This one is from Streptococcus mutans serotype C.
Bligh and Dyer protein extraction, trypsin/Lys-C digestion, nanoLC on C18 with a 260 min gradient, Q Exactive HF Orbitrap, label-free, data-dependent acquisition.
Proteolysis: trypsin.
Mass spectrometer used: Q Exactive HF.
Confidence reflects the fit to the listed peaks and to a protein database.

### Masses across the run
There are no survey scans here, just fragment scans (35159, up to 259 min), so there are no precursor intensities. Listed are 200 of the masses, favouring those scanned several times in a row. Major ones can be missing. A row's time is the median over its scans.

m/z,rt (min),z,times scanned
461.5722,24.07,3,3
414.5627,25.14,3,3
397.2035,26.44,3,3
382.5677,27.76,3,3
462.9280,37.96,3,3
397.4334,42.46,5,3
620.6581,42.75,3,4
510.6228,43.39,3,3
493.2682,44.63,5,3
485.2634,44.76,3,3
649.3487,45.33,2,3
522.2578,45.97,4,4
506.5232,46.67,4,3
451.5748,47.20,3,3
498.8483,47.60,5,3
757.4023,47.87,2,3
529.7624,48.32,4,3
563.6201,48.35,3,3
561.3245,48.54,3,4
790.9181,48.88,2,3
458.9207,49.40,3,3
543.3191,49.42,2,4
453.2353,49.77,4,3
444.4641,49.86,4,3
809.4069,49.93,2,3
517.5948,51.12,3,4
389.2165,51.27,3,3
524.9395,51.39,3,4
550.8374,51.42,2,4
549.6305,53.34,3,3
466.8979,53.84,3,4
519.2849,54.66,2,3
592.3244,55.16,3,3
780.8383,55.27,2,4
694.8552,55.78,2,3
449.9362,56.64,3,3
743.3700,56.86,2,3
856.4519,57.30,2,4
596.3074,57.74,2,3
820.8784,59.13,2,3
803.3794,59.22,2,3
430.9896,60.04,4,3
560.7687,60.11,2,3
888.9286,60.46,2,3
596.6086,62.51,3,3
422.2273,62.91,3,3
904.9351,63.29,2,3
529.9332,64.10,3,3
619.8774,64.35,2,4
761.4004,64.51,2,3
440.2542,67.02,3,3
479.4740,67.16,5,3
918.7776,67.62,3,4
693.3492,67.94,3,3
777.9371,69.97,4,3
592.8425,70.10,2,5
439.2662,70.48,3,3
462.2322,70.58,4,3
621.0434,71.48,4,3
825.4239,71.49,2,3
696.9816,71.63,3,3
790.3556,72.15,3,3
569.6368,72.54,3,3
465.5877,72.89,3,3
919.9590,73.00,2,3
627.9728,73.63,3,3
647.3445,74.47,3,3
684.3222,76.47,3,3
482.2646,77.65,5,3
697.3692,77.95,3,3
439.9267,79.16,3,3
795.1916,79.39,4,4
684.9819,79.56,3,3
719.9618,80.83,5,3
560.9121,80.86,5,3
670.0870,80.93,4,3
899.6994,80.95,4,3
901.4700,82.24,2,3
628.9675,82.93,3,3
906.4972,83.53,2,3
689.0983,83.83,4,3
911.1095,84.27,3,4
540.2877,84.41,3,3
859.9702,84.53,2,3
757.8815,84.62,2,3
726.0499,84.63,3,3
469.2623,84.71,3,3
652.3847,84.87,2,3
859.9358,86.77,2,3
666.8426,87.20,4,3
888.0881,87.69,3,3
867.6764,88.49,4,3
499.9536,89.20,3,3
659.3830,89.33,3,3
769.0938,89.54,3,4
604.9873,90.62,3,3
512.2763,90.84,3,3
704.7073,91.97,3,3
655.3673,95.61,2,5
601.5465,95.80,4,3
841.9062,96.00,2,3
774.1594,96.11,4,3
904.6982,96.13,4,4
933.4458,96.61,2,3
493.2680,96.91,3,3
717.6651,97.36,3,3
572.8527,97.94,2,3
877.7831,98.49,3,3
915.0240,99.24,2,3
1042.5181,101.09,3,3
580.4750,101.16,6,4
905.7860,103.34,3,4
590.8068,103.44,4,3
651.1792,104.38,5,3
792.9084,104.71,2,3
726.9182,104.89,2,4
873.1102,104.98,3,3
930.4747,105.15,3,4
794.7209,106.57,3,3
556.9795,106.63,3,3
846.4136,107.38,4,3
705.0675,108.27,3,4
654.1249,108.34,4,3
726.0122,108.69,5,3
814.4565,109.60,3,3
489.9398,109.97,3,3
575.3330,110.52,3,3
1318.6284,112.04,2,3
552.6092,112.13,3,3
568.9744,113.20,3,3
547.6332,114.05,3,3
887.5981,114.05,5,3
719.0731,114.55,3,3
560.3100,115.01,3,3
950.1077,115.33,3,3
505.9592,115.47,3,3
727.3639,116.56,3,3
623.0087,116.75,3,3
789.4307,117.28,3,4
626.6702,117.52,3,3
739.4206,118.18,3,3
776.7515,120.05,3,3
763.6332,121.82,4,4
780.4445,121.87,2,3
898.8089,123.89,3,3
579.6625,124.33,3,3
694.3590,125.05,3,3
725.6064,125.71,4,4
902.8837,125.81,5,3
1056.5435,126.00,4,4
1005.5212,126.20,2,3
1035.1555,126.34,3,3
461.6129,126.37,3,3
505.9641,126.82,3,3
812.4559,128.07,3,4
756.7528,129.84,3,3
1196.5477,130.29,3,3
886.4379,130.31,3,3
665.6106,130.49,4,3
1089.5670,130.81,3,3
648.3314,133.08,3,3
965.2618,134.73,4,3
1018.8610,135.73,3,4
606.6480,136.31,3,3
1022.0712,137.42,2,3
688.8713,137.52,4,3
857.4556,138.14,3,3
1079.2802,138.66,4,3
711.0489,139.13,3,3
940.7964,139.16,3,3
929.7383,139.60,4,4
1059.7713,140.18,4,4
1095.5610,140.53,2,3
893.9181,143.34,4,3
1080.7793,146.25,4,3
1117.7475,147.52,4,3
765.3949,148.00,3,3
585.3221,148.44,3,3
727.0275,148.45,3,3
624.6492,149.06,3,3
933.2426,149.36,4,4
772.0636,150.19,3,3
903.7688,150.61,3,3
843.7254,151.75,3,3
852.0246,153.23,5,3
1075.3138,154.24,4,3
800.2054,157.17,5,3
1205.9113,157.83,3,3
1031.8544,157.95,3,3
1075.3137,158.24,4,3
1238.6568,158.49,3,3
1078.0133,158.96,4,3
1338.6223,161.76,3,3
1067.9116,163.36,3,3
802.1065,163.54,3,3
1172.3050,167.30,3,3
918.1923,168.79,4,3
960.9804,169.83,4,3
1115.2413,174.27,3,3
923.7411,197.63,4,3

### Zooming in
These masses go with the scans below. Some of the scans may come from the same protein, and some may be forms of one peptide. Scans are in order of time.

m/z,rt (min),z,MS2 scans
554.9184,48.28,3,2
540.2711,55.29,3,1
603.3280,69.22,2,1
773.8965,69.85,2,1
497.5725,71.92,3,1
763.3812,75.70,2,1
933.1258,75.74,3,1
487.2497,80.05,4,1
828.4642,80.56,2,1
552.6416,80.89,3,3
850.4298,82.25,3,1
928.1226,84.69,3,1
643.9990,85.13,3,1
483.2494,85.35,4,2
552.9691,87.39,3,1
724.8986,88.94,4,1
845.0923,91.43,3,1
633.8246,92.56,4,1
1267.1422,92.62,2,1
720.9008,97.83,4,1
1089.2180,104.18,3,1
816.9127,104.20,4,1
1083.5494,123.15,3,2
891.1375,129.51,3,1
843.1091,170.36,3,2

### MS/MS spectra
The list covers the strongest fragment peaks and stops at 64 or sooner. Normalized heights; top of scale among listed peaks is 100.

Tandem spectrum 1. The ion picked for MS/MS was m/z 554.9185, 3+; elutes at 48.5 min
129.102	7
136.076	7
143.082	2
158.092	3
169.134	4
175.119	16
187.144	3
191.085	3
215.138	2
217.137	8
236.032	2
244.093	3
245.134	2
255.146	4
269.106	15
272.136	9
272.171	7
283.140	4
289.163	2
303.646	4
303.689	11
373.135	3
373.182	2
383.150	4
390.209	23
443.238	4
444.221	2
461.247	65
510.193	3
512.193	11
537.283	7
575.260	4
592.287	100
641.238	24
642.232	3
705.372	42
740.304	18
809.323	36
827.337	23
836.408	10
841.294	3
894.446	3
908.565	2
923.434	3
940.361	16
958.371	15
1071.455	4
Ranking:
#1 MHNEEVSMLMATNR, probability 98%
Source protein: Quaternary amine transport ATP-binding protein (IGS65_002935, A0AAX1K3U8)
What each peak is:
| m/z | ion |
|---|---|
| 158.092 | y1-NH3 |
| 175.119 | y1 |
| 217.137 | int(ML-CO) |
| 244.093 | int(NE) |
| 245.134 | int(ML) |
| 269.106 | b2 |
| 272.136 | y2-NH3 |
| 289.163 | y2 |
| 373.135 | int(NEE) |
| 373.182 | y3-NH3 |
| 383.150 | b3 |
| 390.209 | y3 |
| 443.238 | y4-H2O |
| 444.221 | y4-NH3 |
| 461.247 | y4 |
| 510.193 | int(HNEE) |
| 512.193 | b4 |
| 575.260 | y5-NH3 |
| 592.287 | y5 |
| 641.238 | b5 |
| 705.372 | y6 |
| 740.304 | b6 |
| 809.323 | b7-H2O |
| 827.337 | b7 |
| 836.408 | y7 |
| 923.434 | y8 |
| 940.361 | b8-H2O |
| 958.371 | b8 |
| 1071.455 | b9 |

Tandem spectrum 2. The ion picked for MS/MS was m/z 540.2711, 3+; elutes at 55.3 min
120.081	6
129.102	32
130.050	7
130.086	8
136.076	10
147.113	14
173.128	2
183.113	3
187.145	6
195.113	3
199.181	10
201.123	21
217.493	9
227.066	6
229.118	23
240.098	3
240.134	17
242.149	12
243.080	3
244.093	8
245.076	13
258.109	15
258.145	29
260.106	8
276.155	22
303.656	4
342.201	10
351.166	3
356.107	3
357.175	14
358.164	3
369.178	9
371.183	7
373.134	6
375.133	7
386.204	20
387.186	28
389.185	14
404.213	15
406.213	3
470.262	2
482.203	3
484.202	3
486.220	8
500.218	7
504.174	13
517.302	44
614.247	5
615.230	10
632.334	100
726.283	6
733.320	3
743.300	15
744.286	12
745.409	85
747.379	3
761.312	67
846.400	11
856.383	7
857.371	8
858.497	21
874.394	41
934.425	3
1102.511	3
Ranking:
#1 KEMQDELLDLQEK, probability 99%
Source protein: Quaternary amine transport ATP-binding protein (IGS65_002935, A0AAX1K3U8)
What each peak is:
| m/z | ion |
|---|---|
| 129.102 | y1-H2O |
| 130.086 | y1-NH3 |
| 147.113 | y1 |
| 201.123 | int(LD-CO) |
| 227.066 | int(DE-H2O) |
| 229.118 | int(LD) |
| 240.098 | int(QE-H2O) |
| 240.134 | b2-H2O |
| 242.149 | int(LQ) |
| 244.093 | int(QD) |
| 245.076 | int(DE) |
| 258.109 | int(QE) |
| 258.145 | b2 |
| 260.106 | int(MQ) |
| 276.155 | y2 |
| 342.201 | int(LLD) |
| 357.175 | int(DLQ) |
| 358.164 | int(DEL) |
| 373.134 | int(QDE) |
| 375.133 | int(MQD) |
| 386.204 | y3-H2O |
| 387.186 | y3-NH3 |
| 389.185 | b3 |
| 404.213 | y3 |
| 470.262 | int(LDLQ) |
| 486.220 | int(QDEL) |
| 500.218 | b4-NH3 |
| 504.174 | int(EMQD) |
| 517.302 | y4 |
| 733.320 | a6 |
| 743.300 | b6-H2O |
| 744.286 | b6-NH3 |
| 745.409 | y6 |
| 761.312 | b6 |
| 846.400 | a7 |
| 856.383 | b7-H2O |
| 857.371 | b7-NH3 |
| 858.497 | y7 |
| 874.394 | b7 |
| 1102.511 | b9 |

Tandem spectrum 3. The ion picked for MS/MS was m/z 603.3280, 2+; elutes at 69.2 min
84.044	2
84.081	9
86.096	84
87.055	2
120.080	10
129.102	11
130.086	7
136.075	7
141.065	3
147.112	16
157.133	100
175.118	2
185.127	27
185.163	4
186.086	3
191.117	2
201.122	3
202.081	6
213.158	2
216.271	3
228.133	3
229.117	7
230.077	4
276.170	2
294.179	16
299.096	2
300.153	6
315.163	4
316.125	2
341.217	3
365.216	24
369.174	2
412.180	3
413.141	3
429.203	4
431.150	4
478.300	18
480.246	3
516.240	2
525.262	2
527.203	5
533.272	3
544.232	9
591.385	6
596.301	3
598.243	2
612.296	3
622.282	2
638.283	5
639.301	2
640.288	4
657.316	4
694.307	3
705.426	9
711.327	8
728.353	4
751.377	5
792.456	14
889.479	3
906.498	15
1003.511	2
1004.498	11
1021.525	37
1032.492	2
Ranking:
#1 ALDNSNLLAFK, probability 99%
Source protein: Quaternary amine transport ATP-binding protein (IGS65_002935, A0AAX1K3U8)
What each peak is:
| m/z | ion |
|---|---|
| 84.081 | imm(K-NH3) |
| 86.096 | imm(L/I) |
| 87.055 | imm(N) |
| 120.080 | imm(F) |
| 129.102 | y1-H2O |
| 130.086 | y1-NH3 |
| 147.112 | y1 |
| 157.133 | a2 |
| 185.127 | b2 |
| 201.122 | int(LD-CO) |
| 202.081 | int(NS) |
| 228.133 | int(NL) |
| 229.117 | int(LD) |
| 230.077 | int(DN) |
| 276.170 | y2-H2O |
| 294.179 | y2 |
| 300.153 | b3 |
| 315.163 | int(SNL) |
| 316.125 | int(NSN) |
| 341.217 | int(NLL) |
| 365.216 | y3 |
| 429.203 | int(NSNL) |
| 431.150 | int(DNSN) |
| 478.300 | y4 |
| 591.385 | y5 |
| 598.243 | b6-NH3 |
| 705.426 | y6 |
| 711.327 | b7-NH3 |
| 728.353 | b7 |
| 792.456 | y7 |
| 889.479 | y8-NH3 |
| 906.498 | y8 |
| 1003.511 | y9-H2O |
| 1004.498 | y9-NH3 |
| 1021.525 | y9 |

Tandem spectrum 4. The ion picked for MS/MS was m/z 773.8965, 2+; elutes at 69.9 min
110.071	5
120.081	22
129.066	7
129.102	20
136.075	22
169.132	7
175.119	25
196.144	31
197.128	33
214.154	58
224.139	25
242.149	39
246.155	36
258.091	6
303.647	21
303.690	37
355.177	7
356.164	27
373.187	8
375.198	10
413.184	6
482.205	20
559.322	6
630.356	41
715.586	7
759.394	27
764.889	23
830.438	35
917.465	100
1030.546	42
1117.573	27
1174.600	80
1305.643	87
Ranking:
#1 QLMGSLSAEAAIEAR, probability 99%
Source protein: Quaternary amine transport ATP-binding protein (IGS65_002935, A0AAX1K3U8)
What each peak is:
| m/z | ion |
|---|---|
| 175.119 | y1 |
| 214.154 | a2 |
| 224.139 | b2-H2O |
| 242.149 | b2 |
| 246.155 | y2 |
| 355.177 | b3-H2O |
| 356.164 | b3-NH3 |
| 373.187 | b3 |
| 375.198 | y3 |
| 413.184 | b4-NH3 |
| 559.322 | y5 |
| 630.356 | y6 |
| 759.394 | y7 |
| 764.889 | parent-H2O^2 |
| 830.438 | y8 |
| 917.465 | y9 |
| 1030.546 | y10 |
| 1117.573 | y11 |
| 1174.600 | y12 |
| 1305.643 | y13 |

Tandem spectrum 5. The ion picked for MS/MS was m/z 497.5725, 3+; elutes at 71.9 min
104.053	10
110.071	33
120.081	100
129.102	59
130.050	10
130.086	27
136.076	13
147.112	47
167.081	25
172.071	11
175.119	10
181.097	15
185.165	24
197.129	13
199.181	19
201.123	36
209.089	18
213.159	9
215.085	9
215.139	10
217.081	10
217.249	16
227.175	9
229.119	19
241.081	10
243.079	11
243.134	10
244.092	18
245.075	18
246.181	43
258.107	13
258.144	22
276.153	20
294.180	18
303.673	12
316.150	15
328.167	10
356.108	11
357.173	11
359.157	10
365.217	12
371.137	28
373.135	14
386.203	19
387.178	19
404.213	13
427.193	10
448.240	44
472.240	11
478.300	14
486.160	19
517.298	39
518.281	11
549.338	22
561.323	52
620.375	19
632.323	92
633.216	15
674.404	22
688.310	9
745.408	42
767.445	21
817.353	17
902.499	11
Relative to scan 2, the neutral mass is about 128.10 Da lighter. Recurring here: that scan's y1, y2, y3, y4 and y6. Shifted by that mass: that scan's b6 to 633.216 (b5 here).
Ranking:
#1 EMQDELLDLQEK, probability 99%
Source protein: Quaternary amine transport ATP-binding protein (IGS65_002935, A0AAX1K3U8)
What each peak is:
| m/z | ion |
|---|---|
| 104.053 | imm(M) |
| 129.102 | y1-H2O |
| 130.086 | y1-NH3 |
| 147.112 | y1 |
| 243.079 | b2-H2O |
| 258.144 | y2-H2O |
| 276.153 | y2 |
| 357.173 | int(DLQ) |
| 371.137 | b3-H2O |
| 373.135 | int(QDE) |
| 386.203 | y3-H2O |
| 404.213 | y3 |
| 486.160 | b4-H2O |
| 517.298 | y4 |
| 632.323 | y5 |
| 633.216 | b5 |
| 745.408 | y6 |
Probably mixed in: DKDLSEELLSDVK [z=3] - y2 246.181, b3 359.157, y4 448.240, b4 472.240, y5 561.323, y6 674.404, b6 688.310, b7 817.353

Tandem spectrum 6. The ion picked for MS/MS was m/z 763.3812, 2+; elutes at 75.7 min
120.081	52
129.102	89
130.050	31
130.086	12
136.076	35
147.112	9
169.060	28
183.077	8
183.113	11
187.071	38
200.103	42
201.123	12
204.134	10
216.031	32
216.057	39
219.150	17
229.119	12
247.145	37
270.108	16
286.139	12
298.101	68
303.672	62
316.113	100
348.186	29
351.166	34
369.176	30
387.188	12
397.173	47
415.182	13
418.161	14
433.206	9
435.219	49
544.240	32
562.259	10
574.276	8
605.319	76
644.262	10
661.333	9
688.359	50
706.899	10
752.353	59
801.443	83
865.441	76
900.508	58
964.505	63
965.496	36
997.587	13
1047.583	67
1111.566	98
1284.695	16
Ranking:
#1 EGEVFVIM(ox)GLSGSGK, probability 99%
Source protein: Quaternary amine transport ATP-binding protein (IGS65_002935, A0AAX1K3U8)
What each peak is:
| m/z | ion |
|---|---|
| 120.081 | imm(F) |
| 129.102 | y1-H2O |
| 130.086 | y1-NH3 |
| 147.112 | y1 |
| 169.060 | b2-H2O |
| 183.113 | int(LS-H2O) |
| 187.071 | b2 |
| 201.123 | int(LS) |
| 204.134 | y2 |
| 219.150 | int(VF-CO) |
| 229.119 | int(EV) |
| 247.145 | int(VF) |
| 286.139 | int(GEV) |
| 298.101 | b3-H2O |
| 316.113 | b3 |
| 348.186 | y4 |
| 387.188 | a4 |
| 397.173 | b4-H2O |
| 415.182 | b4 |
| 433.206 | int(GEVF) |
| 435.219 | y5 |
| 544.240 | b5-H2O |
| 562.259 | b5 |
| 605.319 | y7 |
| 661.333 | y13-H2O^2 |
| 688.359 | y8-CH4SO |
| 752.353 | y8 |
| 801.443 | y9-CH4SO |
| 865.441 | y9 |
| 900.508 | y10-CH4SO |
| 964.505 | y10 |
| 1047.583 | y11-CH4SO |
| 1111.566 | y11 |

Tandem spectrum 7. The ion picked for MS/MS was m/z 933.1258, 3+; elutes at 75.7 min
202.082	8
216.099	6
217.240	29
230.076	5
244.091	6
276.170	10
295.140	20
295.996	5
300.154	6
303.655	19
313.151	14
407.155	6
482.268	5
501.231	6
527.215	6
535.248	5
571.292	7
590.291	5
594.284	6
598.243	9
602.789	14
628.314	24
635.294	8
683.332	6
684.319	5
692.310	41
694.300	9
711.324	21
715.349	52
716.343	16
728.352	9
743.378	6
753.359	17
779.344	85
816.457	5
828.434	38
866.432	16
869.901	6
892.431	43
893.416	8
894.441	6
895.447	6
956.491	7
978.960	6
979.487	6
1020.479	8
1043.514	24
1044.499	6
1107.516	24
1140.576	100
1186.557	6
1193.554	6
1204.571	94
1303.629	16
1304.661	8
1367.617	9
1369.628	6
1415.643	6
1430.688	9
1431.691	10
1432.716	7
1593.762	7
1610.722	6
Ranking:
#1 ALDNSNLLAFKDQYPSQLSGGM(ox)QQR, probability 99%
Source protein: Quaternary amine transport ATP-binding protein (IGS65_002935, A0AAX1K3U8)
What each peak is:
| m/z | ion |
|---|---|
| 202.082 | int(NS) |
| 216.099 | int(SQ) |
| 230.076 | int(DN) |
| 244.091 | int(DQ) |
| 276.170 | int(FK) |
| 295.140 | int(PSQ-H2O) |
| 300.154 | b3 |
| 313.151 | int(PSQ) |
| 407.155 | int(DQY) |
| 501.231 | b5 |
| 535.248 | int(KDQY) |
| 571.292 | y5-CH4SO |
| 594.284 | y11-NH3^2 |
| 598.243 | b6-NH3 |
| 602.789 | y11^2 |
| 628.314 | y6-CH4SO |
| 635.294 | y5 |
| 684.319 | y12^2 |
| 692.310 | y6 |
| 711.324 | b7-NH3 |
| 715.349 | y7-CH4SO |
| 728.352 | b7 |
| 779.344 | y7 |
| 828.434 | y8-CH4SO |
| 869.901 | y15^2 |
| 892.431 | y8 |
| 895.447 | b9-NH3 |
| 956.491 | y9-CH4SO |
| 978.960 | y17^2 |
| 1020.479 | y9 |
| 1043.514 | y10-CH4SO |
| 1107.516 | y10 |
| 1140.576 | y11-CH4SO |
| 1186.557 | y11-H2O |
| 1204.571 | y11 |
| 1303.629 | b24-NH3^2 |
| 1367.617 | y12 |
| 1431.691 | y13-CH4SO |
| 1593.762 | b14 |
| 1610.722 | y14 |

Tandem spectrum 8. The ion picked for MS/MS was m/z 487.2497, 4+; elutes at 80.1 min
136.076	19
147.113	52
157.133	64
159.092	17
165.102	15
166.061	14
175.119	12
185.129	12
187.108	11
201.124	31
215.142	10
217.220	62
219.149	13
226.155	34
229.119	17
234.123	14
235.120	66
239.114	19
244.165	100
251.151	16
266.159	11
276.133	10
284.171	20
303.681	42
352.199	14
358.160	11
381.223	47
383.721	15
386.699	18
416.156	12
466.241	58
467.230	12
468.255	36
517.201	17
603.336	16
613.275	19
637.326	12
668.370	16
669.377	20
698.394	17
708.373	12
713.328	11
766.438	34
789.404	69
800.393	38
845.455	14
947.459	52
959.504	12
Ranking:
#1 HTLNM(ox)VFQNFGLFPHK, probability 99%
Source protein: Quaternary amine transport ATP-binding protein (IGS65_002935, A0AAX1K3U8)
What each peak is:
| m/z | ion |
|---|---|
| 147.113 | y1 |
| 239.114 | b2 |
| 266.159 | y2-H2O |
| 284.171 | y2 |
| 352.199 | b3 |
| 381.223 | y3 |
| 466.241 | b4 |
| 613.275 | b5 |
| 698.394 | y6 |
| 845.455 | y7 |
| 959.504 | y8 |

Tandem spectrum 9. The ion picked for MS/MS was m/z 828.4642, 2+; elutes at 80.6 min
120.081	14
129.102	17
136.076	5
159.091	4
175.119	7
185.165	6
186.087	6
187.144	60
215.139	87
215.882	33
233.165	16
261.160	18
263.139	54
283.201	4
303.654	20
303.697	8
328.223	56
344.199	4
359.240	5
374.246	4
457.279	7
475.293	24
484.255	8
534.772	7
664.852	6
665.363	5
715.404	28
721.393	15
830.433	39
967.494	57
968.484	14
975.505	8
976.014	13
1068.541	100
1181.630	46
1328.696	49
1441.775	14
Ranking:
#1 TIIFITHDLNEALR, probability 90%
Source protein: Quaternary amine transport ATP-binding protein (IGS65_002935, A0AAX1K3U8)
What each peak is:
| m/z | ion |
|---|---|
| 120.081 | imm(F) |
| 175.119 | y1 |
| 187.144 | a2 |
| 215.139 | b2 |
| 233.165 | int(IF-CO) |
| 261.160 | int(IF) |
| 328.223 | b3 |
| 359.240 | y3 |
| 374.246 | int(IIF) |
| 457.279 | b4-H2O |
| 475.293 | b4 |
| 484.255 | y8^2 |
| 534.772 | y9^2 |
| 664.852 | y11^2 |
| 715.404 | y6 |
| 721.393 | y12^2 |
| 830.433 | y7 |
| 967.494 | y8 |
| 1068.541 | y9 |
| 1181.630 | y10 |
| 1328.696 | y11 |
| 1441.775 | y12 |

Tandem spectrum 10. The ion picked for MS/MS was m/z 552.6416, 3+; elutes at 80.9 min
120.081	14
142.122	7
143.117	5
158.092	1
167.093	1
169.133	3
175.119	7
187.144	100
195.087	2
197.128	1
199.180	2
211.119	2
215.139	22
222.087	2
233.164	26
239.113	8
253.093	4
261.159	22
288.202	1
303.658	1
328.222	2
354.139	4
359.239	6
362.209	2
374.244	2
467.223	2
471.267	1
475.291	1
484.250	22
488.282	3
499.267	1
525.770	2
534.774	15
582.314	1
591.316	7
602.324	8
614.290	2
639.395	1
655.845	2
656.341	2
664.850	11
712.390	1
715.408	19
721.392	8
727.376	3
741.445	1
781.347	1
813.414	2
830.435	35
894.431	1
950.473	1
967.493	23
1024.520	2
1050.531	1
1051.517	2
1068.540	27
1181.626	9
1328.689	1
Same neutral mass as scan 9, at another charge and at about the same time. Recurring here: scan 9's y8, y8^2, y9, y9^2, y10, y11, y11^2 and y12^2.
Ranking:
#1 TIIFITHDLNEALR, probability 99%
Source protein: Quaternary amine transport ATP-binding protein (IGS65_002935, A0AAX1K3U8)
What each peak is:
| m/z | ion |
|---|---|
| 120.081 | imm(F) |
| 158.092 | y1-NH3 |
| 175.119 | y1 |
| 187.144 | a2 |
| 197.128 | b2-H2O |
| 211.119 | int(TH-CO) |
| 215.139 | b2 |
| 233.164 | int(IF-CO) |
| 239.113 | int(TH) |
| 253.093 | int(HD) |
| 261.159 | int(IF) |
| 288.202 | y2 |
| 328.222 | b3 |
| 354.139 | int(THD) |
| 359.239 | y3 |
| 362.209 | int(FIT) |
| 374.244 | int(IIF) |
| 467.223 | int(ITHD) |
| 475.291 | b4 |
| 484.250 | y8^2 |
| 488.282 | y4 |
| 499.267 | int(FITH) |
| 525.770 | y9-H2O^2 |
| 534.774 | y9^2 |
| 582.314 | y10-H2O^2 |
| 591.316 | y10^2 |
| 602.324 | y5 |
| 655.845 | y11-H2O^2 |
| 656.341 | y11-NH3^2 |
| 664.850 | y11^2 |
| 712.390 | y12-H2O^2 |
| 715.408 | y6 |
| 721.392 | y12^2 |
| 813.414 | y7-NH3 |
| 830.435 | y7 |
| 950.473 | y8-NH3 |
| 967.493 | y8 |
| 1050.531 | y9-H2O |
| 1051.517 | y9-NH3 |
| 1068.540 | y9 |
| 1181.626 | y10 |
| 1328.689 | y11 |

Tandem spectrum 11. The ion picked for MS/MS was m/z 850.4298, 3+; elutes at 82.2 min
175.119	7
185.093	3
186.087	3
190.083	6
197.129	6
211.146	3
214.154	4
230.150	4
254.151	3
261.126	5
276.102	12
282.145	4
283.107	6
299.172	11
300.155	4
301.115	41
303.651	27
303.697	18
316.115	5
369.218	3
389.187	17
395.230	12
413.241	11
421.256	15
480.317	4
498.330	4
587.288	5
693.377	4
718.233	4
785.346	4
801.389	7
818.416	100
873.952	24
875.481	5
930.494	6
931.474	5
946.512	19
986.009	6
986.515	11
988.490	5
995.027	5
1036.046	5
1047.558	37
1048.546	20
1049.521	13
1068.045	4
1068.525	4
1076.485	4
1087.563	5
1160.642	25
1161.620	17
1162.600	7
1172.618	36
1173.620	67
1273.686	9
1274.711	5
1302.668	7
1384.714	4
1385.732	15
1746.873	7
Ranking:
#1 DGQIM(ox)QIGTGEEILTKPANDFVR at M+1, probability 90%
Source protein: Quaternary amine transport ATP-binding protein (IGS65_002935, A0AAX1K3U8)
What each peak is:
| m/z | ion |
|---|---|
| 175.119 | y1 |
| 186.087 | int(GQ) |
| 230.150 | int(TK) |
| 261.126 | int(IM(ox)) |
| 276.102 | int(M(ox)Q) |
| 283.107 | b3-H2O |
| 299.172 | int(GQI) |
| 301.115 | b3 |
| 316.115 | int(GEE) |
| 389.187 | int(QIM(ox)) |
| 421.256 | y3 |
| 693.377 | y12-NH3^2 |
| 785.346 | b7-NH3 |
| 801.389 | y7-NH3 |
| 818.416 | y7 |
| 873.952 | y16^2 |
| 930.494 | y17^2 |
| 946.512 | y8 |
| 986.009 | y18-NH3^2 |
| 986.515 | y18-NH3^2+i |
| 1036.046 | y19-CH4SO^2 |
| 1047.558 | y9 |
| 1068.045 | y19^2 |
| 1160.642 | y10 |
| 1385.732 | y12-NH3 |

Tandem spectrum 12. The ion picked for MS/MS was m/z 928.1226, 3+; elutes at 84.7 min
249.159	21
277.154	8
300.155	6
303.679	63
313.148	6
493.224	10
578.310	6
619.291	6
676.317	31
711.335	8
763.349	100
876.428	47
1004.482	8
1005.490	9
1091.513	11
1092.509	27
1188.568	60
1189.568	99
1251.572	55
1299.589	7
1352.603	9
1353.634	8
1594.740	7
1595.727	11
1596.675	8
Ranking:
#1 ALDNSNLLAFKDQYPSQ(deam)LSGGMQQR, probability 45%
#2 ALDNSNLLAFKDQYPSQLSGGMQQR at M+1, probability 25%
#3 ALDNSN(deam)LLAFKDQYPSQLSGGMQQR, probability 5%
Source protein: Quaternary amine transport ATP-binding protein (IGS65_002935, A0AAX1K3U8), if the peptide is right
What each peak is, assuming the first:
| m/z | ion |
|---|---|
| 300.155 | b3 |
| 619.291 | y5 |
| 676.317 | y6 |
| 711.335 | b7-NH3 |
| 763.349 | y7 |
| 876.428 | y8 |
| 1005.490 | y9 |
| 1092.509 | y10 |
| 1189.568 | y11 |
| 1352.603 | y12 |
| 1595.727 | y14 |

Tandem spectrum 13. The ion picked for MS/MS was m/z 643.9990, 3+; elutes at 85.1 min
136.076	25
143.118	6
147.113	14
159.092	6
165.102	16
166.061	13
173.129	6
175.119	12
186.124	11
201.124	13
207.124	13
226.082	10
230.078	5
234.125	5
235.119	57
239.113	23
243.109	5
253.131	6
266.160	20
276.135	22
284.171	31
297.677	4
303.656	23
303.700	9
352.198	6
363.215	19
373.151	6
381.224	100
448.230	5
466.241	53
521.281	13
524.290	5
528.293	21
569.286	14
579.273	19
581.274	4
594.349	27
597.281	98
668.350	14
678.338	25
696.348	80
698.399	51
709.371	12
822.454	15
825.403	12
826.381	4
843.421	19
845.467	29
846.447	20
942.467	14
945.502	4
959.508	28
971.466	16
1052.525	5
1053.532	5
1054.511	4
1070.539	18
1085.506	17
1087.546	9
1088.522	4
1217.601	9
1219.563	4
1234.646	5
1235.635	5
Relative to scan 8, this peptide measures about 15.99 Da lighter. Shared peaks include that scan's b3, b4, y1, y2, y3, y6, y7 and y8. Moved by the same mass: that scan's b5 to 597.281.
Ranking:
#1 HTLNMVFQNFGLFPHK, probability 99%
Source protein: Quaternary amine transport ATP-binding protein (IGS65_002935, A0AAX1K3U8)
What each peak is:
| m/z | ion |
|---|---|
| 147.113 | y1 |
| 207.124 | int(PH-CO) |
| 235.119 | int(PH) |
| 239.113 | b2 |
| 243.109 | int(QN) |
| 266.160 | y2-H2O |
| 276.135 | int(FQ) |
| 284.171 | y2 |
| 352.198 | b3 |
| 363.215 | y3-H2O |
| 381.224 | y3 |
| 448.230 | b4-H2O |
| 466.241 | b4 |
| 528.293 | y4 |
| 569.286 | a5 |
| 579.273 | b5-H2O |
| 597.281 | b5 |
| 678.338 | b6-H2O |
| 696.348 | b6 |
| 698.399 | y6 |
| 825.403 | b7-H2O |
| 843.421 | b7 |
| 845.467 | y7 |
| 846.447 | y14^2 |
| 959.508 | y8 |
| 1070.539 | y9-NH3 |
| 1217.601 | y10-NH3 |
| 1234.646 | y10 |

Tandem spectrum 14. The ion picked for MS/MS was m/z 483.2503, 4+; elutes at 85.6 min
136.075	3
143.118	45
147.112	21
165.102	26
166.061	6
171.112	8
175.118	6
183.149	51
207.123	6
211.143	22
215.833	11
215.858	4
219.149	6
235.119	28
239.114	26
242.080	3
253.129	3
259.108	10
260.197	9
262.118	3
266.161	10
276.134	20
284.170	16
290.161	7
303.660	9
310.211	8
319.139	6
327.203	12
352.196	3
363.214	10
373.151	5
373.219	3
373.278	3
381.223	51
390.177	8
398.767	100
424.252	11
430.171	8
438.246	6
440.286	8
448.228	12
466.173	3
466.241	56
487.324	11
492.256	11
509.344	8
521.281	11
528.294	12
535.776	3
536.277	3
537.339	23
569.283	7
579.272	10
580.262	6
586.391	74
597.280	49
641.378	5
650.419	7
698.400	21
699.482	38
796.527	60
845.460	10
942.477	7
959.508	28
Same neutral mass as scan 13, in a different charge state and at about the same time. Recurring here: that scan's b5, y1, y2, y3, y4, y6, y7 and y8.
Ranking:
#1 HTLNMVFQNFGLFPHK, probability 99%
Source protein: Quaternary amine transport ATP-binding protein (IGS65_002935, A0AAX1K3U8)
What each peak is:
| m/z | ion |
|---|---|
| 147.112 | y1 |
| 239.114 | b2 |
| 266.161 | y2-H2O |
| 284.170 | y2 |
| 319.139 | int(NFG) |
| 352.196 | b3 |
| 363.214 | y3-H2O |
| 381.223 | y3 |
| 390.177 | int(FQN) |
| 438.246 | a4 |
| 448.228 | b4-H2O |
| 466.241 | b4 |
| 528.294 | y4 |
| 535.776 | y9-NH3^2 |
| 536.277 | y9-NH3^2+i |
| 569.283 | a5 |
| 579.272 | b5-H2O |
| 580.262 | b5-NH3 |
| 597.280 | b5 |
| 641.378 | y5 |
| 698.400 | y6 |
| 845.460 | y7 |
| 942.477 | y8-NH3 |
| 959.508 | y8 |
Probably mixed in: GLPIVNLLK [z=2] - b2 171.112, y2 260.197, y3 373.278, y4 487.324, y5 586.391, y7 796.527

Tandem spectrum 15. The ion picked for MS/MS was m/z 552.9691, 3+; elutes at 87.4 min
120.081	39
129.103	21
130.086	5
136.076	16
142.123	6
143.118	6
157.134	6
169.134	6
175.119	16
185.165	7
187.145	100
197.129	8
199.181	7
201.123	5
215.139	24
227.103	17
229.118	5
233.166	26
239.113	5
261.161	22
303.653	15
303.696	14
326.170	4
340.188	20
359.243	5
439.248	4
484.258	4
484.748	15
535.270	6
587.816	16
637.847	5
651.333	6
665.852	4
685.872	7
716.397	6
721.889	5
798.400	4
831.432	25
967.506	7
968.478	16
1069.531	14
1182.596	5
Relative to scan 9, the neutral mass is about 0.97 Da heavier. The peaks in common include scan 9's b2, y1 and y3. Shifted by that mass, divided by the ion's charge: that scan's y8 to 968.478, y8^2 to 484.748, y9 to 1069.531, y9^2 to 535.270, y12^2 to 721.889.
Ranking:
#1 TIIFITHDLN(deam)EALR, probability 95%
Source protein: Quaternary amine transport ATP-binding protein (IGS65_002935, A0AAX1K3U8)
What each peak is:
| m/z | ion |
|---|---|
| 120.081 | imm(F) |
| 175.119 | y1 |
| 187.145 | a2 |
| 197.129 | b2-H2O |
| 201.123 | int(DL-CO) |
| 215.139 | b2 |
| 229.118 | int(DL) |
| 233.166 | int(IF-CO) |
| 239.113 | int(TH) |
| 261.161 | int(IF) |
| 359.243 | y3 |
| 484.748 | y8^2 |
| 535.270 | y9^2 |
| 716.397 | y6 |
| 721.889 | y12^2 |
| 831.432 | y7 |
| 968.478 | y8 |
| 1069.531 | y9 |

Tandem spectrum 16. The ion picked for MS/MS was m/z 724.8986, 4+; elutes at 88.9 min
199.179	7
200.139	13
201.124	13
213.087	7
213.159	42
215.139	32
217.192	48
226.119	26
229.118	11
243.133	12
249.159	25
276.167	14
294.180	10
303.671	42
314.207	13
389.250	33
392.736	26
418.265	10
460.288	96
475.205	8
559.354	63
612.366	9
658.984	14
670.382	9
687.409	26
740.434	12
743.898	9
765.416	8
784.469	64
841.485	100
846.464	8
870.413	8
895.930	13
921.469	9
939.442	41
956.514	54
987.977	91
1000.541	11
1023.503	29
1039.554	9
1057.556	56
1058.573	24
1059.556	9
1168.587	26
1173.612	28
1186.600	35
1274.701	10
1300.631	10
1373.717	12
Ranking:
#1 VLTAQNIM(ox)IKPLTTAVETDGPQVALTR, probability 99%
Source protein: Quaternary amine transport ATP-binding protein (IGS65_002935, A0AAX1K3U8)
What each peak is:
| m/z | ion |
|---|---|
| 201.124 | int(VE-CO) |
| 213.159 | b2 |
| 215.139 | int(LT) |
| 226.119 | int(PQ) |
| 229.118 | int(VE) |
| 276.167 | y2 |
| 314.207 | b3 |
| 389.250 | y3 |
| 392.736 | y7^2 |
| 460.288 | y4 |
| 559.354 | y5 |
| 670.382 | y6-NH3 |
| 687.409 | y6 |
| 740.434 | b7 |
| 784.469 | y7 |
| 841.485 | y8 |
| 956.514 | y9 |
| 1000.541 | b9 |
| 1039.554 | y10-H2O |
| 1057.556 | y10 |
| 1168.587 | y11-H2O |
| 1186.600 | y11 |

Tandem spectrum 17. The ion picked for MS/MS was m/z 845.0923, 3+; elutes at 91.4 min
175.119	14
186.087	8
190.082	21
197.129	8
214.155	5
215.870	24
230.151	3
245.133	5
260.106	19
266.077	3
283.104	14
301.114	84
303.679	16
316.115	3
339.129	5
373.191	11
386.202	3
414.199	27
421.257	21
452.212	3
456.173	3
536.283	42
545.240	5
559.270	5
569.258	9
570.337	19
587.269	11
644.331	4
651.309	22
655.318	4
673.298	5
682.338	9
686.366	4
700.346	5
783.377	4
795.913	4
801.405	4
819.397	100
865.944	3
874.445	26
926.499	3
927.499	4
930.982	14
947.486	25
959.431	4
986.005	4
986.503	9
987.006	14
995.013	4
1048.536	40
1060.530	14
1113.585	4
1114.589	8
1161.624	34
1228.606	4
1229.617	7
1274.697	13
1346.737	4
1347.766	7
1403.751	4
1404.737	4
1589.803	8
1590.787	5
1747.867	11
Ranking:
#1 DGQIMQIGTGEEILTKPAN(deam)DFVR, probability 99%
Source protein: Quaternary amine transport ATP-binding protein (IGS65_002935, A0AAX1K3U8)
What each peak is:
| m/z | ion |
|---|---|
| 175.119 | y1 |
| 186.087 | int(GQ) |
| 230.151 | int(TK) |
| 245.133 | int(IM) |
| 260.106 | int(MQ) |
| 283.104 | b3-H2O |
| 301.114 | b3 |
| 316.115 | int(GEE) |
| 373.191 | int(QIM) |
| 386.202 | a4 |
| 414.199 | b4 |
| 421.257 | y3 |
| 536.283 | y4 |
| 545.240 | b5 |
| 651.309 | y5 |
| 673.298 | b6 |
| 819.397 | y7 |
| 865.944 | y16-NH3^2 |
| 874.445 | y16^2 |
| 930.982 | y17^2 |
| 947.486 | y8 |
| 986.005 | y18-H2O^2 |
| 986.503 | y18-NH3^2 |
| 987.006 | y18-NH3^2+i |
| 995.013 | y18^2 |
| 1048.536 | y9 |
| 1060.530 | y19^2 |
| 1161.624 | y10 |
| 1274.697 | y11 |
| 1403.751 | y12 |
| 1589.803 | y14 |
| 1747.867 | y16 |

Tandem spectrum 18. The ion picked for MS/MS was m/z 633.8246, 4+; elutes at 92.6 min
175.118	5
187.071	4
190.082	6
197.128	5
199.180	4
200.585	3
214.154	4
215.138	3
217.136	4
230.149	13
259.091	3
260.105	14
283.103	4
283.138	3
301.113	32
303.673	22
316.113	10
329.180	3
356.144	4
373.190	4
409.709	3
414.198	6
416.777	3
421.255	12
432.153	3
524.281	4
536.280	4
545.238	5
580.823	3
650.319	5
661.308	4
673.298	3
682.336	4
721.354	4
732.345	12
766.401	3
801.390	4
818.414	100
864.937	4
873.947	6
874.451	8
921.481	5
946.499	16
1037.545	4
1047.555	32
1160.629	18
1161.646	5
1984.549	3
Compared with scan 17, this peptide measures about 0.99 Da lighter. Shared peaks include scan 17's b3, b4, b5, b6, y1, y3 and y4. Shifted by that mass: scan 17's y5 to 650.319, y7 to 818.414, y8 to 946.499, y9 to 1047.555, y10 to 1160.629.
Ranking:
#1 DGQIMQIGTGEEILTKPANDFVR, probability 99%
Source protein: Quaternary amine transport ATP-binding protein (IGS65_002935, A0AAX1K3U8)
What each peak is:
| m/z | ion |
|---|---|
| 175.118 | y1 |
| 187.071 | int(GE) |
| 197.128 | int(LT-H2O) |
| 215.138 | int(LT) |
| 230.149 | int(TK) |
| 259.091 | int(EE) |
| 260.105 | int(MQ) |
| 283.103 | b3-H2O |
| 283.138 | int(PAN) |
| 301.113 | b3 |
| 316.113 | int(GEE) |
| 329.180 | int(IGTG) |
| 373.190 | int(QIM) |
| 409.709 | y7^2 |
| 414.198 | b4 |
| 421.255 | y3 |
| 524.281 | y9^2 |
| 536.280 | y4 |
| 545.238 | b5 |
| 580.823 | y10^2 |
| 650.319 | y5 |
| 673.298 | b6 |
| 721.354 | y6 |
| 766.401 | y13^2 |
| 801.390 | y7-NH3 |
| 818.414 | y7 |
| 864.937 | y16-H2O^2 |
| 873.947 | y16^2 |
| 874.451 | y16^2+i |
| 921.481 | y17-H2O^2 |
| 946.499 | y8 |
| 1047.555 | y9 |
| 1160.629 | y10 |

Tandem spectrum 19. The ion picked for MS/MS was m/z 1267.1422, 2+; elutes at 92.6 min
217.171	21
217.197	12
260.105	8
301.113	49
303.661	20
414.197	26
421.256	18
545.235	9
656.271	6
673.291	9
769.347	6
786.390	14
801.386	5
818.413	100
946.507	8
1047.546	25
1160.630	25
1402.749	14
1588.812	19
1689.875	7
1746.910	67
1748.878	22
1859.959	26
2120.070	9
Ranking:
#1 DGQIMQIGTGEEILTKPANDFVR at M+1, probability 99%
Source protein: Quaternary amine transport ATP-binding protein (IGS65_002935, A0AAX1K3U8)
What each peak is:
| m/z | ion |
|---|---|
| 260.105 | int(MQ) |
| 301.113 | b3 |
| 414.197 | b4 |
| 421.256 | y3 |
| 545.235 | b5 |
| 656.271 | b6-NH3 |
| 673.291 | b6 |
| 769.347 | b7-NH3 |
| 786.390 | b7 |
| 801.386 | y7-NH3 |
| 818.413 | y7 |
| 946.507 | y8 |
| 1047.546 | y9 |
| 1160.630 | y10 |
| 1402.749 | y12 |
| 1588.812 | y14 |
| 1689.875 | y15 |
| 1746.910 | y16 |
| 1859.959 | y17 |

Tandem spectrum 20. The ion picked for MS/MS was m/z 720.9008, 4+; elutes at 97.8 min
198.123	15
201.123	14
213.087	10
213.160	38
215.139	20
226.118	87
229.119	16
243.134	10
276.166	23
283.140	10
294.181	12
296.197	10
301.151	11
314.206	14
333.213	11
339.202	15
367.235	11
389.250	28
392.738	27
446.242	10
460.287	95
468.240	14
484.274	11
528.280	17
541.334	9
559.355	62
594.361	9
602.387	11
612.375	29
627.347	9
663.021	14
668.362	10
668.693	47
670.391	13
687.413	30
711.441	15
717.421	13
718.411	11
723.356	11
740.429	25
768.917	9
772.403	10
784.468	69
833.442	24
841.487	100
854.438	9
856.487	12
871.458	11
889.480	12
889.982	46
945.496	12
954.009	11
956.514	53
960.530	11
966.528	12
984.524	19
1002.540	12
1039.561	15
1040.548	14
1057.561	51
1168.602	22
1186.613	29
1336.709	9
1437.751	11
Against scan 16, this peptide measures about 15.99 Da lighter. Shared peaks include scan 16's y5, y6, y7, y7^2, y8, y9, y10 and y11.
Ranking:
#1 VLTAQNIMIKPLTTAVETDGPQVALTR, probability 99%
Source protein: Quaternary amine transport ATP-binding protein (IGS65_002935, A0AAX1K3U8)
What each peak is:
| m/z | ion |
|---|---|
| 198.123 | int(PQ-CO) |
| 201.123 | int(VE-CO) |
| 213.160 | b2 |
| 215.139 | int(LT) |
| 226.118 | int(PQ) |
| 229.119 | int(VE) |
| 276.166 | y2 |
| 283.140 | int(GPQ) |
| 296.197 | b3-H2O |
| 301.151 | int(TAQ) |
| 314.206 | b3 |
| 367.235 | b4-H2O |
| 389.250 | y3 |
| 392.738 | y7^2 |
| 460.287 | y4 |
| 484.274 | int(PLTTA) |
| 559.355 | y5 |
| 627.347 | b6 |
| 670.391 | y6-NH3 |
| 687.413 | y6 |
| 740.429 | b7 |
| 784.468 | y7 |
| 841.487 | y8 |
| 854.438 | b8-NH3 |
| 956.514 | y9 |
| 1039.561 | y10-H2O |
| 1057.561 | y10 |
| 1168.602 | y11-H2O |
| 1186.613 | y11 |

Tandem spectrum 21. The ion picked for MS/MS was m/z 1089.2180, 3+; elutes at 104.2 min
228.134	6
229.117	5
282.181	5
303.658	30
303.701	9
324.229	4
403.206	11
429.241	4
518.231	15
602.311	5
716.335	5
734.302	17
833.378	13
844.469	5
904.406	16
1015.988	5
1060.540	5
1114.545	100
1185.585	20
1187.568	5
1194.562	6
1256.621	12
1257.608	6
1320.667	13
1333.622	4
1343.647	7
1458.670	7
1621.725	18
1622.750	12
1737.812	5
Ranking:
#1 TVSKDTVITDIM(ox)PLIYDSAAPIAVTDDNNR at M+1, probability 90%
Source protein: Quaternary amine transport ATP-binding protein (IGS65_002935, A0AAX1K3U8)
What each peak is:
| m/z | ion |
|---|---|
| 229.117 | int(DI) |
| 282.181 | int(API) |
| 324.229 | int(PLI) |
| 403.206 | y3 |
| 518.231 | y4 |
| 602.311 | int(PLIYD) |
| 734.302 | y6 |
| 833.378 | y7 |
| 844.469 | b8 |
| 904.406 | y8 |
| 1060.540 | b10 |
| 1114.545 | y10 |
| 1185.585 | y11 |
| 1256.621 | y12 |
| 1320.667 | b12 |
| 1343.647 | y13 |
| 1458.670 | y14 |
| 1621.725 | y15 |

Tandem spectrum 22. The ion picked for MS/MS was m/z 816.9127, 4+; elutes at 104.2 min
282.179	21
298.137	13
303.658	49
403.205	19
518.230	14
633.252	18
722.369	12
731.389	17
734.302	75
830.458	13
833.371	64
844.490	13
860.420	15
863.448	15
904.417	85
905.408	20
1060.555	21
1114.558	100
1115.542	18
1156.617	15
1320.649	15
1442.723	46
Ranking:
#1 TVSKDTVITDIM(ox)PLIYDSAAPIAVTDDNNR, probability 90%
Source protein: Quaternary amine transport ATP-binding protein (IGS65_002935, A0AAX1K3U8)
What each peak is:
| m/z | ion |
|---|---|
| 282.179 | int(API) |
| 403.205 | y3 |
| 518.230 | y4 |
| 633.252 | y5 |
| 731.389 | b7 |
| 734.302 | y6 |
| 833.371 | y7 |
| 844.490 | b8 |
| 904.417 | y8 |
| 1060.555 | b10 |
| 1114.558 | y10 |
| 1156.617 | b11-NH3 |
| 1320.649 | b12 |

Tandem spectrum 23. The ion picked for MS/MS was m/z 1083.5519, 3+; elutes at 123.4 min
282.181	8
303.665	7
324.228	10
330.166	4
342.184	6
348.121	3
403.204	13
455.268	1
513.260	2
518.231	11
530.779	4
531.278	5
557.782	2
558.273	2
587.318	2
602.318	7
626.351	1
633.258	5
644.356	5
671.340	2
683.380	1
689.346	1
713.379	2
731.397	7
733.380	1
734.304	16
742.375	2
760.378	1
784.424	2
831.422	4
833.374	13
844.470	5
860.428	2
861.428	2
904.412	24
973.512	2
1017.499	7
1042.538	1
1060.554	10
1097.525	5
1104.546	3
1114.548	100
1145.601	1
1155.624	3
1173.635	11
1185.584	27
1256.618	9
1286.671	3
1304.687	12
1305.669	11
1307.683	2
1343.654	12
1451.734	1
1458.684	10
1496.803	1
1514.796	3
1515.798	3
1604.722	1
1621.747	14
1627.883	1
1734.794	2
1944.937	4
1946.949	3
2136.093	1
Against scan 22, the neutral mass is about 15.99 Da lighter. Recurring here: scan 22's b10, y3, y4, y5, y6, y7, y8 and y10. Moved by the same mass: scan 22's b12 to 1304.687.
Ranking:
#1 TVSKDTVITDIMPLIYDSAAPIAVTDDNNR, probability 99%
Source protein: Quaternary amine transport ATP-binding protein (IGS65_002935, A0AAX1K3U8)
What each peak is:
| m/z | ion |
|---|---|
| 282.181 | int(API) |
| 324.228 | int(PLI) |
| 330.166 | int(ITD) |
| 342.184 | int(IMP) |
| 403.204 | y3 |
| 455.268 | int(IMPL) |
| 513.260 | b5-H2O |
| 518.231 | y4 |
| 530.779 | b10^2 |
| 531.278 | b5 |
| 557.782 | y10^2 |
| 587.318 | b11^2 |
| 602.318 | int(PLIYD) |
| 633.258 | y5 |
| 689.346 | int(PLIYDS) |
| 713.379 | b7-H2O |
| 731.397 | b7 |
| 734.304 | y6 |
| 833.374 | y7 |
| 844.470 | b8 |
| 904.412 | y8 |
| 1017.499 | y9 |
| 1042.538 | b10-H2O |
| 1060.554 | b10 |
| 1097.525 | y10-NH3 |
| 1114.548 | y10 |
| 1155.624 | b11-H2O |
| 1173.635 | b11 |
| 1185.584 | y11 |
| 1256.618 | y12 |
| 1286.671 | b12-H2O |
| 1304.687 | b12 |
| 1343.654 | y13 |
| 1458.684 | y14 |
| 1496.803 | b14-H2O |
| 1514.796 | b14 |
| 1515.798 | b14+i |
| 1604.722 | y15-NH3 |
| 1621.747 | y15 |
| 1627.883 | b15 |
| 1944.937 | y18 |

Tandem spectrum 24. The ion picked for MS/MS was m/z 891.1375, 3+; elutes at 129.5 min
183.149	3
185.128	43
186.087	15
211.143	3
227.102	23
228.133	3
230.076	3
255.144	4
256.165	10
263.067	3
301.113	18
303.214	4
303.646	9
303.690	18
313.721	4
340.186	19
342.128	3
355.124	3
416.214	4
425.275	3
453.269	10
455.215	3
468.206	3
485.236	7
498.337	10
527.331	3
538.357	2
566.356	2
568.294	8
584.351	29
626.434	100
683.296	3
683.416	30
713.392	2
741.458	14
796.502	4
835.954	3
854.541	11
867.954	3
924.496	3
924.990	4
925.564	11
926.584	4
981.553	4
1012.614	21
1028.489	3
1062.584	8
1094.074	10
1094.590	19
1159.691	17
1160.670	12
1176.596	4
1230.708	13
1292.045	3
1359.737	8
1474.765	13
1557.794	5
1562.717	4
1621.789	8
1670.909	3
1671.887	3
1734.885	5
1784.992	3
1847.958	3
Ranking:
#1 ALANDPEILLM(ox)DEAFSALDPLIRK, probability 99%
Source protein: Quaternary amine transport ATP-binding protein (IGS65_002935, A0AAX1K3U8)
What each peak is:
| m/z | ion |
|---|---|
| 183.149 | int(PL-CO) |
| 185.128 | b2 |
| 186.087 | int(AN) |
| 211.143 | int(PL) |
| 227.102 | int(PE) |
| 230.076 | int(ND) |
| 256.165 | b3 |
| 263.067 | int(M(ox)D) |
| 301.113 | int(AND) |
| 303.214 | y2 |
| 313.721 | y5^2 |
| 340.186 | int(PEI) |
| 342.128 | int(DPE) |
| 453.269 | int(PEIL) |
| 455.215 | int(DPEI) |
| 468.206 | b5-NH3 |
| 485.236 | b5 |
| 566.356 | int(PEILL) |
| 626.434 | y5 |
| 713.392 | int(PEILLM(ox)) |
| 741.458 | y6 |
| 835.954 | y15-CH4SO^2 |
| 854.541 | y7 |
| 867.954 | y15^2 |
| 924.496 | y16^2 |
| 924.990 | y16^2+i |
| 925.564 | y8 |
| 1012.614 | y9 |
| 1094.074 | y19^2 |
| 1159.691 | y10 |
| 1230.708 | y11 |
| 1359.737 | y12 |
| 1474.765 | y13 |
| 1621.789 | y14 |
| 1670.909 | y15-CH4SO |
| 1734.885 | y15 |
| 1847.958 | y16 |

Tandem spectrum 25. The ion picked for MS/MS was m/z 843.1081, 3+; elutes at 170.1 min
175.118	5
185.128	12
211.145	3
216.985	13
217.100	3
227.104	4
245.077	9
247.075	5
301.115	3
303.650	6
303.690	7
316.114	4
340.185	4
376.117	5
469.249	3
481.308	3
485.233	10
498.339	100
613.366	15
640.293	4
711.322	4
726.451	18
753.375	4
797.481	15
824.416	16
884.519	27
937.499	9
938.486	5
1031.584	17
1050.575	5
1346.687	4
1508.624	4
Ranking:
#1 ALANDPEILLMDEAFSALDPLIR, probability 99%
Source protein: Quaternary amine transport ATP-binding protein (IGS65_002935, A0AAX1K3U8)
What each peak is:
| m/z | ion |
|---|---|
| 175.118 | y1 |
| 185.128 | b2 |
| 211.145 | int(PL) |
| 227.104 | int(PE) |
| 245.077 | int(DE) |
| 247.075 | int(MD) |
| 301.115 | int(AND) |
| 316.114 | int(DEA) |
| 340.185 | int(PEI) |
| 376.117 | int(MDE) |
| 481.308 | y4-NH3 |
| 485.233 | b5 |
| 498.339 | y4 |
| 613.366 | y5 |
| 711.322 | b7 |
| 726.451 | y6 |
| 797.481 | y7 |
| 824.416 | b8 |
| 884.519 | y8 |
| 937.499 | b9 |
| 1031.584 | y9 |
| 1050.575 | b10 |
| 1346.687 | y12 |

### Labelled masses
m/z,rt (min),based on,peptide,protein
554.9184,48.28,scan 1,MHNEEVSMLMATNR,Quaternary amine transport ATP-binding protein (A0AAX1K3U8)
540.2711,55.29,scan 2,KEMQDELLDLQEK,Quaternary amine transport ATP-binding protein (A0AAX1K3U8)
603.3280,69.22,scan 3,ALDNSNLLAFK,Quaternary amine transport ATP-binding protein (A0AAX1K3U8)
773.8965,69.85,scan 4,QLMGSLSAEAAIEAR,Quaternary amine transport ATP-binding protein (A0AAX1K3U8)
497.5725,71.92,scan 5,EMQDELLDLQEK,Quaternary amine transport ATP-binding protein (A0AAX1K3U8)
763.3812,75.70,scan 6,EGEVFVIM(ox)GLSGSGK,Quaternary amine transport ATP-binding protein (A0AAX1K3U8)
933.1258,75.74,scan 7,ALDNSNLLAFKDQYPSQLSGGM(ox)QQR,Quaternary amine transport ATP-binding protein (A0AAX1K3U8)
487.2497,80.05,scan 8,HTLNM(ox)VFQNFGLFPHK,Quaternary amine transport ATP-binding protein (A0AAX1K3U8)
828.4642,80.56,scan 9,TIIFITHDLNEALR,Quaternary amine transport ATP-binding protein (A0AAX1K3U8)
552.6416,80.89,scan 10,TIIFITHDLNEALR,Quaternary amine transport ATP-binding protein (A0AAX1K3U8)
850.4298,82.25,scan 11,DGQIM(ox)QIGTGEEILTKPANDFVR at M+1,Quaternary amine transport ATP-binding protein (A0AAX1K3U8)
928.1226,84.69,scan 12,ALDNSNLLAFKDQYPSQ(deam)LSGGMQQR (only a guess),"Quaternary amine transport ATP-binding protein (A0AAX1K3U8), if the peptide is right"
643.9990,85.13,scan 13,HTLNMVFQNFGLFPHK,Quaternary amine transport ATP-binding protein (A0AAX1K3U8)
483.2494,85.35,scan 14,HTLNMVFQNFGLFPHK,Quaternary amine transport ATP-binding protein (A0AAX1K3U8)
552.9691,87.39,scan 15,TIIFITHDLN(deam)EALR,Quaternary amine transport ATP-binding protein (A0AAX1K3U8)
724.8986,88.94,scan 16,VLTAQNIM(ox)IKPLTTAVETDGPQVALTR,Quaternary amine transport ATP-binding protein (A0AAX1K3U8)
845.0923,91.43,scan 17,DGQIMQIGTGEEILTKPAN(deam)DFVR,Quaternary amine transport ATP-binding protein (A0AAX1K3U8)
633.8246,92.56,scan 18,DGQIMQIGTGEEILTKPANDFVR,Quaternary amine transport ATP-binding protein (A0AAX1K3U8)
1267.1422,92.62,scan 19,DGQIMQIGTGEEILTKPANDFVR at M+1,Quaternary amine transport ATP-binding protein (A0AAX1K3U8)
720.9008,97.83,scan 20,VLTAQNIMIKPLTTAVETDGPQVALTR,Quaternary amine transport ATP-binding protein (A0AAX1K3U8)
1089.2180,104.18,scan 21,TVSKDTVITDIM(ox)PLIYDSAAPIAVTDDNNR at M+1,Quaternary amine transport ATP-binding protein (A0AAX1K3U8)
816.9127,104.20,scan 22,TVSKDTVITDIM(ox)PLIYDSAAPIAVTDDNNR,Quaternary amine transport ATP-binding protein (A0AAX1K3U8)
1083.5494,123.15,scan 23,TVSKDTVITDIMPLIYDSAAPIAVTDDNNR,Quaternary amine transport ATP-binding protein (A0AAX1K3U8)
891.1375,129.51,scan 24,ALANDPEILLM(ox)DEAFSALDPLIRK,Quaternary amine transport ATP-binding protein (A0AAX1K3U8)
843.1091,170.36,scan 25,ALANDPEILLMDEAFSALDPLIR,Quaternary amine transport ATP-binding protein (A0AAX1K3U8)

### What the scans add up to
- Scans 1, 2, 3, 4, 5, 6, 7, 8, 9, 10, 11, 13, 14, 15, 16, 17, 18, 19, 20, 21, 22, 23, 24 and 25: 14 peptides of Quaternary amine transport ATP-binding protein (IGS65_002935, A0AAX1K3U8). These scans cover residues 52-66, 105-120, 147-171, 177-212, 216-229, 239-261, 272-312, 315-329 and 345-374 of its 402 residues. Scan 12 may belong here too.